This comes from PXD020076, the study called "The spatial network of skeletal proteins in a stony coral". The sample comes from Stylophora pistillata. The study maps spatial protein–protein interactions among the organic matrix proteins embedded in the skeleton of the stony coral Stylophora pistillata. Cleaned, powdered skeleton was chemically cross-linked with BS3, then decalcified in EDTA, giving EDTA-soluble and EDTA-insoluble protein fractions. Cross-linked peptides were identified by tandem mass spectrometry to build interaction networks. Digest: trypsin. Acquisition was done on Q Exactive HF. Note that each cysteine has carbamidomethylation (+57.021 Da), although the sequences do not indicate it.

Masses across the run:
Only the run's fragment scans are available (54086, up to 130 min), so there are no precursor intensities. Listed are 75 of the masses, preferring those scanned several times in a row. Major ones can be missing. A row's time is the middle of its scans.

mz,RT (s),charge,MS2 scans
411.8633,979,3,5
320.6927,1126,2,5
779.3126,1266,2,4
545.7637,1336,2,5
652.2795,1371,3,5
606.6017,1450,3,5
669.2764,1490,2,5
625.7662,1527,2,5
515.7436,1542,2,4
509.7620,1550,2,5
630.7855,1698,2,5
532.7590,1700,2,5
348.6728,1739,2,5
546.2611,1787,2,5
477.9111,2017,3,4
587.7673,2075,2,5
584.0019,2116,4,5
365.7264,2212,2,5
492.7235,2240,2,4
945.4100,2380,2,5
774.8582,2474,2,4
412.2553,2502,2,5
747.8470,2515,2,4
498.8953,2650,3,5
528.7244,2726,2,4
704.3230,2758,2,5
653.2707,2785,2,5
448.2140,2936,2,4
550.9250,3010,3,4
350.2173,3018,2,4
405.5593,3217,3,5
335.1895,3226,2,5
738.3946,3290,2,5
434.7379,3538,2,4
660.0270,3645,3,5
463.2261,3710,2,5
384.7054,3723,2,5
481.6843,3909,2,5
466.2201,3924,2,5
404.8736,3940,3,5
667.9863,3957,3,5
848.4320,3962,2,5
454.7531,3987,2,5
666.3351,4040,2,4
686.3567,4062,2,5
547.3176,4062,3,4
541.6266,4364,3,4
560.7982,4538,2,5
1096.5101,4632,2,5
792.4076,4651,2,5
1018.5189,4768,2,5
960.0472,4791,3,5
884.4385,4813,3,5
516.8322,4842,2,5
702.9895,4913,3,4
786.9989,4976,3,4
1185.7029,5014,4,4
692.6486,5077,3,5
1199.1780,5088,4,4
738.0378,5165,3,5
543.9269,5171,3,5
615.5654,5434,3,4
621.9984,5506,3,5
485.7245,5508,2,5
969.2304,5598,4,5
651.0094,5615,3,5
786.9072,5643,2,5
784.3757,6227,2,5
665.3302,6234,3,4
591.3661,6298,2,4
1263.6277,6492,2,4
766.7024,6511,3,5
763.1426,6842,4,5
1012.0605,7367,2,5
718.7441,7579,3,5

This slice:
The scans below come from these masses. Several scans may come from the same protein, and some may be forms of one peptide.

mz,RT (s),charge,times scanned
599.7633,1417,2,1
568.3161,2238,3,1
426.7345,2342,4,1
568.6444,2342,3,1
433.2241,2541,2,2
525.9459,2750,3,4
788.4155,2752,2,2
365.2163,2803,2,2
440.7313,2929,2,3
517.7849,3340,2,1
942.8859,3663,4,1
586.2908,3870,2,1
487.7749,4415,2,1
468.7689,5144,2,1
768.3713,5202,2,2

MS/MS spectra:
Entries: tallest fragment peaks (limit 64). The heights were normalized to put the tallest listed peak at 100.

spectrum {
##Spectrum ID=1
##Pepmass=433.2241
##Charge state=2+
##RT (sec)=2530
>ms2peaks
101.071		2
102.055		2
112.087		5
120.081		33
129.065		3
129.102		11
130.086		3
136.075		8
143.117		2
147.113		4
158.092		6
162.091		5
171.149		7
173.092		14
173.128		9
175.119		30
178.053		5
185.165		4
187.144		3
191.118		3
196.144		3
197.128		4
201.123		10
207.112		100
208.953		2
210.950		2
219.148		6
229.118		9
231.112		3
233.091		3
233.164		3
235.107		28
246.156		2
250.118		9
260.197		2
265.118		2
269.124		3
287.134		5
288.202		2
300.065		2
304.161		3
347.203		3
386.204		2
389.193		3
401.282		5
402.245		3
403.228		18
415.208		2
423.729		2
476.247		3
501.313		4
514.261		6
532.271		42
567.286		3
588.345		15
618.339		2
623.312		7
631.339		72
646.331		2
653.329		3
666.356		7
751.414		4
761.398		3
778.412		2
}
Sequences that fit:
- SFVEVER (fairly confident, 95%)
From: Neuropilin-1 (NRP1, A0A2B4RE88)
Identified fragments:
- a2, 207.112
- y5, 631.339
- y4, 532.271
- Imm-F, 120.081
- y1, 175.119
- b2, 235.107
- y3, 403.228
- internal-VE-CO, 201.123
- internal-VE, 229.118
- y4-H2O, 514.261
- y1-NH3, 158.092
- Imm-R-NH3, 112.087
- y2-NH3, 287.134
- y2, 304.161
- y3-NH3, 386.204
- Imm-E, 102.055
- y6, 778.412

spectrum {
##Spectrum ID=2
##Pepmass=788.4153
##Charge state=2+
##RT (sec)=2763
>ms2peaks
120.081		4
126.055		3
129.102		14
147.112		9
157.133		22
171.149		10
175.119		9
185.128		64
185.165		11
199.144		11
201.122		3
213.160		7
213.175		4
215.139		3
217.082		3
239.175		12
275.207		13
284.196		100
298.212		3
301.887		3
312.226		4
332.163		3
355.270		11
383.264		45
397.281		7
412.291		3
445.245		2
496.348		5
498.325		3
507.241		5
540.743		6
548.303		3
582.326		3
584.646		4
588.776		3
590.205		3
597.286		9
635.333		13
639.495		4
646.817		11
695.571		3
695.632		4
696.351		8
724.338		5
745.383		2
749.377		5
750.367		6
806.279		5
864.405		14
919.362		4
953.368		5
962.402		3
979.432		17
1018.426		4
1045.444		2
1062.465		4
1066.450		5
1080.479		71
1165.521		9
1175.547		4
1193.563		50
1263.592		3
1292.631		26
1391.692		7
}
Sequences that fit:
- ALVVITDNN[Deamidated]SGTDKK (tentative, 55%)
- ALVVITDN[Deamidated]NSGTDKK (tentative, 40%)
From: Hemicentin-like protein (g11674, M1HHN9)
Identified fragments, assuming the first:
- b3, 284.196
- y10, 1080.479
- b2, 185.128
- y11, 1193.563
- b4, 383.264
- y12, 1292.631
- a2, 157.133
- y9, 979.432
- y8, 864.405
- y1-H2O, 129.102
- y6, 635.333
- y2, 275.207
- y12 2+, 646.817
- internal-LV-CO, 185.165
- internal-VV, 199.144
- a4, 355.270
- internal-VV-CO, 171.149
- y1, 147.112
- y11 2+, 597.286
- y13 2+, 696.351
- y13, 1391.692
- internal-LV, 213.160
- y10 2+, 540.743
- y7, 750.367
- b5, 496.348
- y11-H2O, 1175.547
- internal-LVV, 312.226
- y10-H2O, 1062.465
- y5, 548.303
- internal-IT, 215.139
- y11-NH3 2+, 588.776
- internal-TD, 217.082
- y9-NH3, 962.402

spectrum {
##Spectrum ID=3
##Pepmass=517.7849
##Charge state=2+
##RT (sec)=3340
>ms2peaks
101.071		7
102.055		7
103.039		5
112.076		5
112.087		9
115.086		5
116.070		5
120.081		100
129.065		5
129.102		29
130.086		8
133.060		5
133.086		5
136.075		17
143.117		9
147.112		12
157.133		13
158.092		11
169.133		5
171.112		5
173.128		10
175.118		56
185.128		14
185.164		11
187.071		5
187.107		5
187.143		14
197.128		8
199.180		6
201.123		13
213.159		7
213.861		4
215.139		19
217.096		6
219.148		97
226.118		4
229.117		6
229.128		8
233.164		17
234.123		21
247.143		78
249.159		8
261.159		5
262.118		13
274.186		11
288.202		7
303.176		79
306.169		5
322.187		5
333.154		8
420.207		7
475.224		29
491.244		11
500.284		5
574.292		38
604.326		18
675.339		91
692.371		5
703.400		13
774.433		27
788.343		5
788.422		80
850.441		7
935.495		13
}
Sequences that fit:
- VFITVGDQR (confident, 98%)
From: Laminin subunit alpha (LanA, A0A2B4SDE5)
Identified fragments:
- Imm-F, 120.081
- a2, 219.148
- y6, 675.339
- y7, 788.422
- y2, 303.176
- b2, 247.143
- y1, 175.118
- y5, 574.292
- y4, 475.224
- internal-IT, 215.139
- internal-FI-CO, 233.164
- internal-IT-CO, 187.143
- y8, 935.495
- internal-TV, 201.123
- y1-NH3, 158.092
- internal-TV-CO, 173.128
- Imm-R-NH3, 112.087
- internal-IT-H2O, 197.128
- Imm-Q, 101.071
- internal-FI, 261.159
Likely interfering peptide: NFAVLASGEK, 2+, precursor 518.28. Ions: y1 147.112, b2 262.118, b3 333.154, y4 420.207, y5 491.244, y6 604.326, y7 703.400, y8 774.433

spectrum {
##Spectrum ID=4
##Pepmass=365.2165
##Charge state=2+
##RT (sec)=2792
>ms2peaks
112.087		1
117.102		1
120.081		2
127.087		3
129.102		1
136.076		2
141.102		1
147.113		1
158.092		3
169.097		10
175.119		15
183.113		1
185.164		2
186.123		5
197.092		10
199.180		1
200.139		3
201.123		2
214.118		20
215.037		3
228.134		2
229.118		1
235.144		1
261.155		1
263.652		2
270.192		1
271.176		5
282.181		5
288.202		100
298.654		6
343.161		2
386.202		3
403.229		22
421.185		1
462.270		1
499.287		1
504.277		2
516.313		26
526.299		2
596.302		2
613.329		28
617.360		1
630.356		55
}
Sequences that fit: no peptide assigned

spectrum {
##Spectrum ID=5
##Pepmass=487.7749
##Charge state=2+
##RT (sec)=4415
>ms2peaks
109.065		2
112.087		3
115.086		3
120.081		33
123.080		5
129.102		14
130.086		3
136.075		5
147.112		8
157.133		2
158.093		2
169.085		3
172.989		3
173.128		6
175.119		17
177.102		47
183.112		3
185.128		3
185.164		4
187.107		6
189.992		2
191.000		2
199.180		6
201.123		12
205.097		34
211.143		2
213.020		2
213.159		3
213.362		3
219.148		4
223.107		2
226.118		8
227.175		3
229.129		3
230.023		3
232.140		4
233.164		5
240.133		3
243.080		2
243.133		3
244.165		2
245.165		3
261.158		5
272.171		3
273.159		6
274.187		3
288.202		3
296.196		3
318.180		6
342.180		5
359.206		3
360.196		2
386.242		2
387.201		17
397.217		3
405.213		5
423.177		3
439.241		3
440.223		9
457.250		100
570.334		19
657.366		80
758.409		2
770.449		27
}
Sequences that fit:
- GFLSLPQGR (confident, 99%)
From: Basement membrane-specific heparan sulfate proteoglycan core protein (HSPG2, A0A2B4RF24)
Identified fragments:
- y4, 457.250
- y6, 657.366
- a2, 177.102
- b2, 205.097
- Imm-F, 120.081
- y7, 770.449
- y5, 570.334
- y1, 175.119
- b4-H2O, 387.201
- internal-LS, 201.123
- y4-NH3, 440.223
- internal-PQ, 226.118
- internal-LS-CO, 173.128
- b3, 318.180
- internal-FL, 261.158
- internal-FL-CO, 233.164
- b4, 405.213
- y2, 232.140
- y4-H2O, 439.241
- y4 2+, 229.129
- Imm-R-NH3, 112.087
- internal-LS-H2O, 183.112
- y3, 360.196
- y1-NH3, 158.093
- internal-LP, 211.143

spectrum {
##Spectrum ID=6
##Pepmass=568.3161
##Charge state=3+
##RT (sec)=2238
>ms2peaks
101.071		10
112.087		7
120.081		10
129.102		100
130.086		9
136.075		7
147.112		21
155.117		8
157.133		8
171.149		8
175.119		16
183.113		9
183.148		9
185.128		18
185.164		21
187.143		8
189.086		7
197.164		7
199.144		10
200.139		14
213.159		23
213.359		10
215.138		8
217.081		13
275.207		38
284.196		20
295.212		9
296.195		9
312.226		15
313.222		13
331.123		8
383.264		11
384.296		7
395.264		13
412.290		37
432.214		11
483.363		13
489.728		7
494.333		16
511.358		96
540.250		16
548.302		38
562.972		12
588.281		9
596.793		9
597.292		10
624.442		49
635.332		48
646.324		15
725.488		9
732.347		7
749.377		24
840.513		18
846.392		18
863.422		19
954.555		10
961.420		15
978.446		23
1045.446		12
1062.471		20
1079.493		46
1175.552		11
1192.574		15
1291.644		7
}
Sequences that fit:
- KALVVITDNNSGTDKK (confident, 99%)
From: Hemicentin-like protein (g11674, M1HHN9)
Identified fragments:
- y1-H2O, 129.102
- b5, 511.358
- b6, 624.442
- y6, 635.332
- y10, 1079.493
- y5, 548.302
- y2, 275.207
- b4, 412.290
- y7, 749.377
- y9, 978.446
- internal-LV, 213.159
- y1, 147.112
- internal-LV-CO, 185.164
- y10-NH3, 1062.471
- internal-ALV, 284.196
- y8, 863.422
- y8-NH3, 846.392
- b8, 840.513
- internal-AL, 185.128
- b5-NH3, 494.333
- y10 2+, 540.250
- internal-LVV, 312.226
- y11, 1192.574
- y9-NH3, 961.420
- y12 2+, 646.324
- b2, 200.139
- internal-TD, 217.081
- b3, 313.222
- a5, 483.363
- b4-NH3, 395.264
- internal-ALVV, 383.264
- y11-NH3, 1175.552
- y8 2+, 432.214
- internal-VV, 199.144
- y11 2+ iso1, 597.292
- b9, 954.555
- b7, 725.488
- b3-H2O, 295.212
- y11 2+, 596.793
- b2-NH3, 183.113
- b3-NH3, 296.195
- y11-NH3 2+, 588.281
- y1-NH3, 130.086
- internal-IT-CO, 187.143
- internal-AL-CO, 157.133
- internal-IT, 215.138
- internal-TDN, 331.123
- internal-VV-CO, 171.149
- y12, 1291.644
- y7-NH3, 732.347
- internal-TD-CO, 189.086
- a4, 384.296
- y9 2+, 489.728

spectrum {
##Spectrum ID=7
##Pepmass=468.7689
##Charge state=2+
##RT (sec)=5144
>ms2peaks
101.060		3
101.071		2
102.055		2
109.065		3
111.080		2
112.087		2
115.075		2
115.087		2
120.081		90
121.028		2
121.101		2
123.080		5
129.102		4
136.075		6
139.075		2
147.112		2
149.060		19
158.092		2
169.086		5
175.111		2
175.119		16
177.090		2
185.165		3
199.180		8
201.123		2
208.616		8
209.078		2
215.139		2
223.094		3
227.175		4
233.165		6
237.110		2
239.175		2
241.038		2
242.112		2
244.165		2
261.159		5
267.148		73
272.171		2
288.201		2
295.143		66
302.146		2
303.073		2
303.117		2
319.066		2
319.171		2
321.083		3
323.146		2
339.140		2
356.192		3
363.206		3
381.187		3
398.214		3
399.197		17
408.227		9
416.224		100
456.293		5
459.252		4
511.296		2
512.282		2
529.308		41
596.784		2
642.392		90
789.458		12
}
Sequences that fit:
- FFIIPGSR (fairly confident, 95%)
From: Protein mesh (mesh, A0A2B4RBS3)
Identified fragments:
- y4, 416.224
- Imm-F, 120.081
- y6, 642.392
- a2, 267.148
- b2, 295.143
- y5, 529.308
- y4-NH3, 399.197
- y1, 175.119
- y7, 789.458
- b3, 408.227
- internal-II-CO, 199.180
- y4 2+, 208.616
- internal-FI-CO, 233.165
- internal-FI, 261.159
- internal-II, 227.175
- y4-H2O, 398.214
- Imm-R-NH3, 112.087
- y5-H2O, 511.296
- y1-NH3, 158.092
- internal-PGS, 242.112
- y3, 319.171
- y5-NH3, 512.282
- y3-NH3, 302.146

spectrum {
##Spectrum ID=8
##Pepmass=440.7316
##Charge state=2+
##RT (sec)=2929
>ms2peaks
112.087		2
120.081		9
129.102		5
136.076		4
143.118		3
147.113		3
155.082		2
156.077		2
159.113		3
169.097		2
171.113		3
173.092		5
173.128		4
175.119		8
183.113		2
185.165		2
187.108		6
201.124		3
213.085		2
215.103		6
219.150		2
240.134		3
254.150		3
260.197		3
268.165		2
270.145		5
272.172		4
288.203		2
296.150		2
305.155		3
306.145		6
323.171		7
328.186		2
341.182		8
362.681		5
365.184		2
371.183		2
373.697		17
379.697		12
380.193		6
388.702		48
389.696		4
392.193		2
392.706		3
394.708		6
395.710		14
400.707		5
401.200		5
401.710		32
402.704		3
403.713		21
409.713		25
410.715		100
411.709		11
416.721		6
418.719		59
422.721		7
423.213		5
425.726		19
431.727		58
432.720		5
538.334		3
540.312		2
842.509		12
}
Sequences that fit: no confident match

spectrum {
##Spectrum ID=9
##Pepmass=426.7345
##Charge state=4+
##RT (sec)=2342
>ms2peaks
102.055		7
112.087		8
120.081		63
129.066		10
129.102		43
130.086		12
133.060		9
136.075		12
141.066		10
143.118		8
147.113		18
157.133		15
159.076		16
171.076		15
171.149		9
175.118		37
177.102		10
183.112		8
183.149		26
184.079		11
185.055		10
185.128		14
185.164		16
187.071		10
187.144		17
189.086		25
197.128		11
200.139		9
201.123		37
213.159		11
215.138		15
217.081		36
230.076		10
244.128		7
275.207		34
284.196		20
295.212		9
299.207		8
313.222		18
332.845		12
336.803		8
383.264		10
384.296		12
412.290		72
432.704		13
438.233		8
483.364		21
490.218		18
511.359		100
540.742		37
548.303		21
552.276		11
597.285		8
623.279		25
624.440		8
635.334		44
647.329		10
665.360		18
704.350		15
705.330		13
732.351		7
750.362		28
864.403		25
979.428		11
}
Against scan 6, the neutral mass is about 0.98 Da heavier. The peaks in common include scan 6's b3, b4, b5, b6, y1, y2, y5 and y6. Shifted by that mass, divided by the ion's charge: that scan's y7 to 750.362, y8 to 864.403, y8 2+ to 432.704, y9 to 979.428, y9 2+ to 490.218.
Sequences that fit:
- KALVVITDNN[Deamidated]SGTDKK (fairly confident, 95%)
From: Hemicentin-like protein (g11674, M1HHN9)
Identified fragments:
- b5, 511.359
- b4, 412.290
- y6, 635.334
- y1-H2O, 129.102
- y10 2+, 540.742
- internal-TD, 217.081
- y2, 275.207
- y7, 750.362
- internal-TD-CO, 189.086
- y8, 864.403
- a5, 483.364
- y5, 548.303
- internal-ALV, 284.196
- y1, 147.113
- y9 2+, 490.218
- b3, 313.222
- internal-IT-CO, 187.144
- internal-LV-CO, 185.164
- internal-GT, 159.076
- internal-IT, 215.138
- internal-AL-CO, 157.133
- internal-AL, 185.128
- y8 2+, 432.704
- a4, 384.296
- y1-NH3, 130.086
- internal-IT-H2O, 197.128
- y9, 979.428
- internal-LV, 213.159
- internal-ALVV, 383.264
- internal-DN, 230.076
- internal-GT-H2O, 141.066
- b3-H2O, 295.212
- b2, 200.139
- b2-NH3, 183.112
- y11 2+, 597.285
- b6, 624.440
- y7-H2O, 732.351
- internal-DK, 244.128

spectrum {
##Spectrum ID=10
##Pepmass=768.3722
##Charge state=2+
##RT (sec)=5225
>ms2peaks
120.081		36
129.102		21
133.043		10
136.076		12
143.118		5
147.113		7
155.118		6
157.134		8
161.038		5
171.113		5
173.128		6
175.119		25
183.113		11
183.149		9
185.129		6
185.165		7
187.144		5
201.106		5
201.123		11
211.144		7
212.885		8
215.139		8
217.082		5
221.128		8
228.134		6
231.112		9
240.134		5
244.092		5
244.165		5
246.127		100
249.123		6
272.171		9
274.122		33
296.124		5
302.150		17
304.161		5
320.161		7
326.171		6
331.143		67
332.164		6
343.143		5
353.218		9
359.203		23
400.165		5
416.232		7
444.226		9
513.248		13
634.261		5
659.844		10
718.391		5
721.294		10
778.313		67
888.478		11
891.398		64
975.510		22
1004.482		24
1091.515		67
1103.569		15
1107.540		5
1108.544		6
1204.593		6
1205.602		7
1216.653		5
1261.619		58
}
Sequences that fit:
- CIGLSILGSCDSPR via the M+1 peak (confident, 99%)
From: Metalloendopeptidase (nas-14, A0A2B4SJS0)
Identified fragments:
- a2, 246.127
- b3, 331.143
- y7, 778.313
- y10, 1091.515
- y8, 891.398
- y12, 1261.619
- b2, 274.122
- y1, 175.119
- y9, 1004.482
- y3, 359.203
- b5-H2O, 513.248
- internal-LS, 201.123
- internal-LS-H2O, 183.113
- y6, 721.294
- a1, 133.043
- b4, 444.226
- y2, 272.171
- y11 iso1, 1205.602
- a4, 416.232
- internal-LS-CO, 173.128
- y11, 1204.593
- y5, 634.261
- internal-IG, 171.113
- internal-IG-CO, 143.118

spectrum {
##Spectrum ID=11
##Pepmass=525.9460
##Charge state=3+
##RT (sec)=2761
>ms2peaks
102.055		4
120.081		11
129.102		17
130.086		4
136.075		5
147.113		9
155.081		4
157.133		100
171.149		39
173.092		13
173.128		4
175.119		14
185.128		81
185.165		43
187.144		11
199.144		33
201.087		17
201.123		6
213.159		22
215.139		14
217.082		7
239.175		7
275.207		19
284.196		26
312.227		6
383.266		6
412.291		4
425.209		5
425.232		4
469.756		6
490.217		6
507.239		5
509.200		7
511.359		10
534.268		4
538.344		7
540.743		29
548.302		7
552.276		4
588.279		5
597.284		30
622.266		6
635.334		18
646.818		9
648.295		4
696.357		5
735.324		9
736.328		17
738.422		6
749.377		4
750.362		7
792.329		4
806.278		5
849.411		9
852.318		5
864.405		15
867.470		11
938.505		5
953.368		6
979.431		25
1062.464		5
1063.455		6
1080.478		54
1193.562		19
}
Relative to scan 9, the neutral mass is about 128.09 Da lighter. The peaks in common include that scan's y5, y6, y7, y8, y9, y9 2+, y10 2+ and y11 2+. Shifted by that mass: scan 9's b3 to 185.128 (b2 here), b4 to 284.196 (b3 here), b5 to 383.266 (b4 here).
Sequences that fit:
- ALVVITDNN[Deamidated]SGTDKK (tentative, 50%)
- ALVVITDN[Deamidated]NSGTDKK (tentative, 45%)
From: Hemicentin-like protein (g11674, M1HHN9)
Identified fragments, assuming the first:
- a2, 157.133
- b2, 185.128
- y10, 1080.478
- internal-LV-CO, 185.165
- internal-VV-CO, 171.149
- internal-VV, 199.144
- y11 2+, 597.284
- y10 2+, 540.743
- b3, 284.196
- y9, 979.431
- internal-LV, 213.159
- y2, 275.207
- y11, 1193.562
- y6, 635.334
- y1-H2O, 129.102
- y8, 864.405
- internal-IT, 215.139
- internal-IT-CO, 187.144
- y1, 147.113
- y12 2+, 646.818
- internal-TD, 217.082
- y7, 750.362
- y5, 548.302
- internal-LVV, 312.227
- y9 2+, 490.217
- b4, 383.266
- y10-NH3, 1063.455
- y10-H2O, 1062.464
- y13 2+, 696.357
- y11-H2O 2+, 588.279
- y1-NH3, 130.086

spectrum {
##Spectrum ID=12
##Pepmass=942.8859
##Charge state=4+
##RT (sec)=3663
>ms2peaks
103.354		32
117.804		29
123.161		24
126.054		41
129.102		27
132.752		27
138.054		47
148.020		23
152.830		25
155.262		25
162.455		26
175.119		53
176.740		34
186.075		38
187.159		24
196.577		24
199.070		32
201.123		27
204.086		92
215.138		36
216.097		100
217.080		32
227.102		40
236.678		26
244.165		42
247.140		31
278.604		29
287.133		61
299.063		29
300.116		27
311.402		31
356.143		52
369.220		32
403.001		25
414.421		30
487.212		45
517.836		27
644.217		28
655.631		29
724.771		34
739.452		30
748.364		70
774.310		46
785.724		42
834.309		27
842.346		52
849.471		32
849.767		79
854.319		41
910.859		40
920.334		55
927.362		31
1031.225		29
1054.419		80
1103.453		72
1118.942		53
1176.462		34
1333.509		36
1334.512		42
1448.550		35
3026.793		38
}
Sequences that fit: not identified

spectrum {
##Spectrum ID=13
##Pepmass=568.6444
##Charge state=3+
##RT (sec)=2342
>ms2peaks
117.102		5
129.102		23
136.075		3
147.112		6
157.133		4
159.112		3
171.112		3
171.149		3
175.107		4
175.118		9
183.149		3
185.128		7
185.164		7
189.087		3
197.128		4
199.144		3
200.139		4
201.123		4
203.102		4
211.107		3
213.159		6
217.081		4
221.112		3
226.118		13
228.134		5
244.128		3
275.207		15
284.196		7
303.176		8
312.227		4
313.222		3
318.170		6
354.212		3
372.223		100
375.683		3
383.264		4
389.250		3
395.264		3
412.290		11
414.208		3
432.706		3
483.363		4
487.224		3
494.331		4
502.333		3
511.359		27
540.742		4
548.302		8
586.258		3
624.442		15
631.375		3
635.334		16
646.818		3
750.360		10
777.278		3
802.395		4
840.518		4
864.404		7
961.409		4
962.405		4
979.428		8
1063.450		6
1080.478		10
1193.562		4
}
Same neutral mass as scan 9, in a different charge state and at about the same time. Shared peaks include scan 9's y2, y5, y6, y7, y8, y8 2+, y9 and y10 2+.
Sequences that fit:
- KALVVITDNN[Deamidated]SGTDKK (confident, 99%)
From: Hemicentin-like protein (g11674, M1HHN9)
Identified fragments:
- y3-H2O, 372.223
- b5, 511.359
- y1-H2O, 129.102
- y6, 635.334
- y2, 275.207
- b6, 624.442
- b4, 412.290
- y10, 1080.478
- y7, 750.360
- y9, 979.428
- y5, 548.302
- internal-AL, 185.128
- internal-ALV, 284.196
- y8, 864.404
- internal-LV-CO, 185.164
- internal-LV, 213.159
- y1, 147.112
- y6 2+, 318.170
- y10-NH3, 1063.450
- a5, 483.363
- internal-TD, 217.081
- y9-NH3, 962.405
- internal-LVV, 312.227
- b5-NH3, 494.331
- internal-AL-CO, 157.133
- b8, 840.518
- y10 2+, 540.742
- b2, 200.139
- y11, 1193.562
- internal-ALVV, 383.264
- internal-VV, 199.144
- y8 2+, 432.706
- b3, 313.222
- b4-NH3, 395.264
- internal-DK, 244.128
- internal-VV-CO, 171.149
- internal-TD-CO, 189.087
- y12 2+, 646.818
- y7 2+, 375.683

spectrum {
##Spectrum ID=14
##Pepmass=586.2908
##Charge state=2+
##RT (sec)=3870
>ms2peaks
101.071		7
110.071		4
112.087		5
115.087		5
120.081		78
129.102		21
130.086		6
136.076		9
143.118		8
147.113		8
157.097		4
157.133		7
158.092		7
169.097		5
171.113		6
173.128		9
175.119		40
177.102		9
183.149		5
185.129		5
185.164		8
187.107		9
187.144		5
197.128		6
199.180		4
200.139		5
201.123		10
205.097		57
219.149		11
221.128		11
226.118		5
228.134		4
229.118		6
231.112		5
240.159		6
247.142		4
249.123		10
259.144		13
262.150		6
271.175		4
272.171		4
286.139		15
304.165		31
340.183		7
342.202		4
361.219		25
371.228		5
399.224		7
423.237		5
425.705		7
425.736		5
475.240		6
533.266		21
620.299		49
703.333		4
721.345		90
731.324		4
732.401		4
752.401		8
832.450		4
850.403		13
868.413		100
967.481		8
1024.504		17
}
Sequences that fit:
- FGVFTSGDVSR (confident, 99%)
From: ADAMTS-like protein 4 (Adamtsl4, A0A2B4T034)
Identified fragments:
- y8, 868.413
- y7, 721.345
- Imm-F, 120.081
- b2, 205.097
- y6, 620.299
- y1, 175.119
- b3, 304.165
- y3, 361.219
- internal-GV-CO, 129.102
- y5, 533.266
- y10, 1024.504
- y8-H2O, 850.403
- internal-VF-CO, 219.149
- internal-FT-CO, 221.128
- internal-FT, 249.123
- a2, 177.102
- internal-VS, 187.107
- y9, 967.481
- y1-NH3, 158.092
- y8-H2O 2+, 425.705
- y9-H2O 2+, 475.240
- y2, 262.150
- internal-FT-H2O, 231.112
- Imm-R-NH3, 112.087
- internal-VS-H2O, 169.097
- y7-H2O, 703.333
- internal-GV, 157.097
- internal-VF, 247.142

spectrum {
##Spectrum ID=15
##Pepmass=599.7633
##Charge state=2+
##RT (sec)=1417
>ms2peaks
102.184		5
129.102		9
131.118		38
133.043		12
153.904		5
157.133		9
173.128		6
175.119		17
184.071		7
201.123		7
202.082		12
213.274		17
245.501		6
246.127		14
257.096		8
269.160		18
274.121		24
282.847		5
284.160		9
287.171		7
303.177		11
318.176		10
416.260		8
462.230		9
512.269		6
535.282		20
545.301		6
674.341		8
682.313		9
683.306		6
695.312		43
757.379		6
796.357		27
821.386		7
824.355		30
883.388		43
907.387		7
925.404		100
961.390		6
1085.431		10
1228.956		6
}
Sequences that fit:
- LCTECSATTR (confident, 99%)
From: Uncharacterized protein (AWC38_SpisGene13932, A0A2B4RZ47)
Identified fragments:
- y8, 925.404
- y6, 695.312
- y7, 824.355
- b2, 274.121
- y5, 535.282
- y1, 175.119
- a2, 246.127
- Imm-C(cam), 133.043
- y9, 1085.431
- y8-H2O, 907.387
Likely interfering peptide: GGSISGGGYGSGGGK, 2+, precursor 599.28. Ions: b3 202.082, y4 318.176, y6 462.230, y8 682.313, y10 796.357, y11 883.388

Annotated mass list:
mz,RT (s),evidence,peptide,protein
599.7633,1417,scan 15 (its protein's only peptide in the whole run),LCTECSATTR,Uncharacterized protein (A0A2B4RZ47) (rests on one peptide)
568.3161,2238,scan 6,KALVVITDNNSGTDKK,Hemicentin-like protein (M1HHN9)
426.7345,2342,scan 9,KALVVITDNN[Deamidated]SGTDKK,Hemicentin-like protein (M1HHN9)
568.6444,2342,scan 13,KALVVITDNN[Deamidated]SGTDKK,Hemicentin-like protein (M1HHN9)
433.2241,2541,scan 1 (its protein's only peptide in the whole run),SFVEVER,NRP1 (rests on one peptide)
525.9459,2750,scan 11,ALVVITDNN[Deamidated]SGTDKK (site uncertain),Hemicentin-like protein (M1HHN9)
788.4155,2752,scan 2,ALVVITDNN[Deamidated]SGTDKK (site uncertain),Hemicentin-like protein (M1HHN9)
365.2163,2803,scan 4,unknown,-
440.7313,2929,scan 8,unknown,-
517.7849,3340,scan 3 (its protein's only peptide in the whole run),VFITVGDQR,LanA (rests on one peptide)
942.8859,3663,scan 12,unknown,-
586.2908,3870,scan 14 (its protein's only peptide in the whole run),FGVFTSGDVSR,Adamtsl4 (rests on one peptide)
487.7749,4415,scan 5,GFLSLPQGR,HSPG2
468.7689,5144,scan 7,FFIIPGSR,mesh
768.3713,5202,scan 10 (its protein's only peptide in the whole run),CIGLSILGSCDSPR via the M+1 peak,nas-14 (rests on one peptide)

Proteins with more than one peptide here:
- Scans 2, 6, 9, 11 and 13: 2 peptides of Hemicentin-like protein (g11674, M1HHN9). These scans cover residues 385-400 of its 424 residues.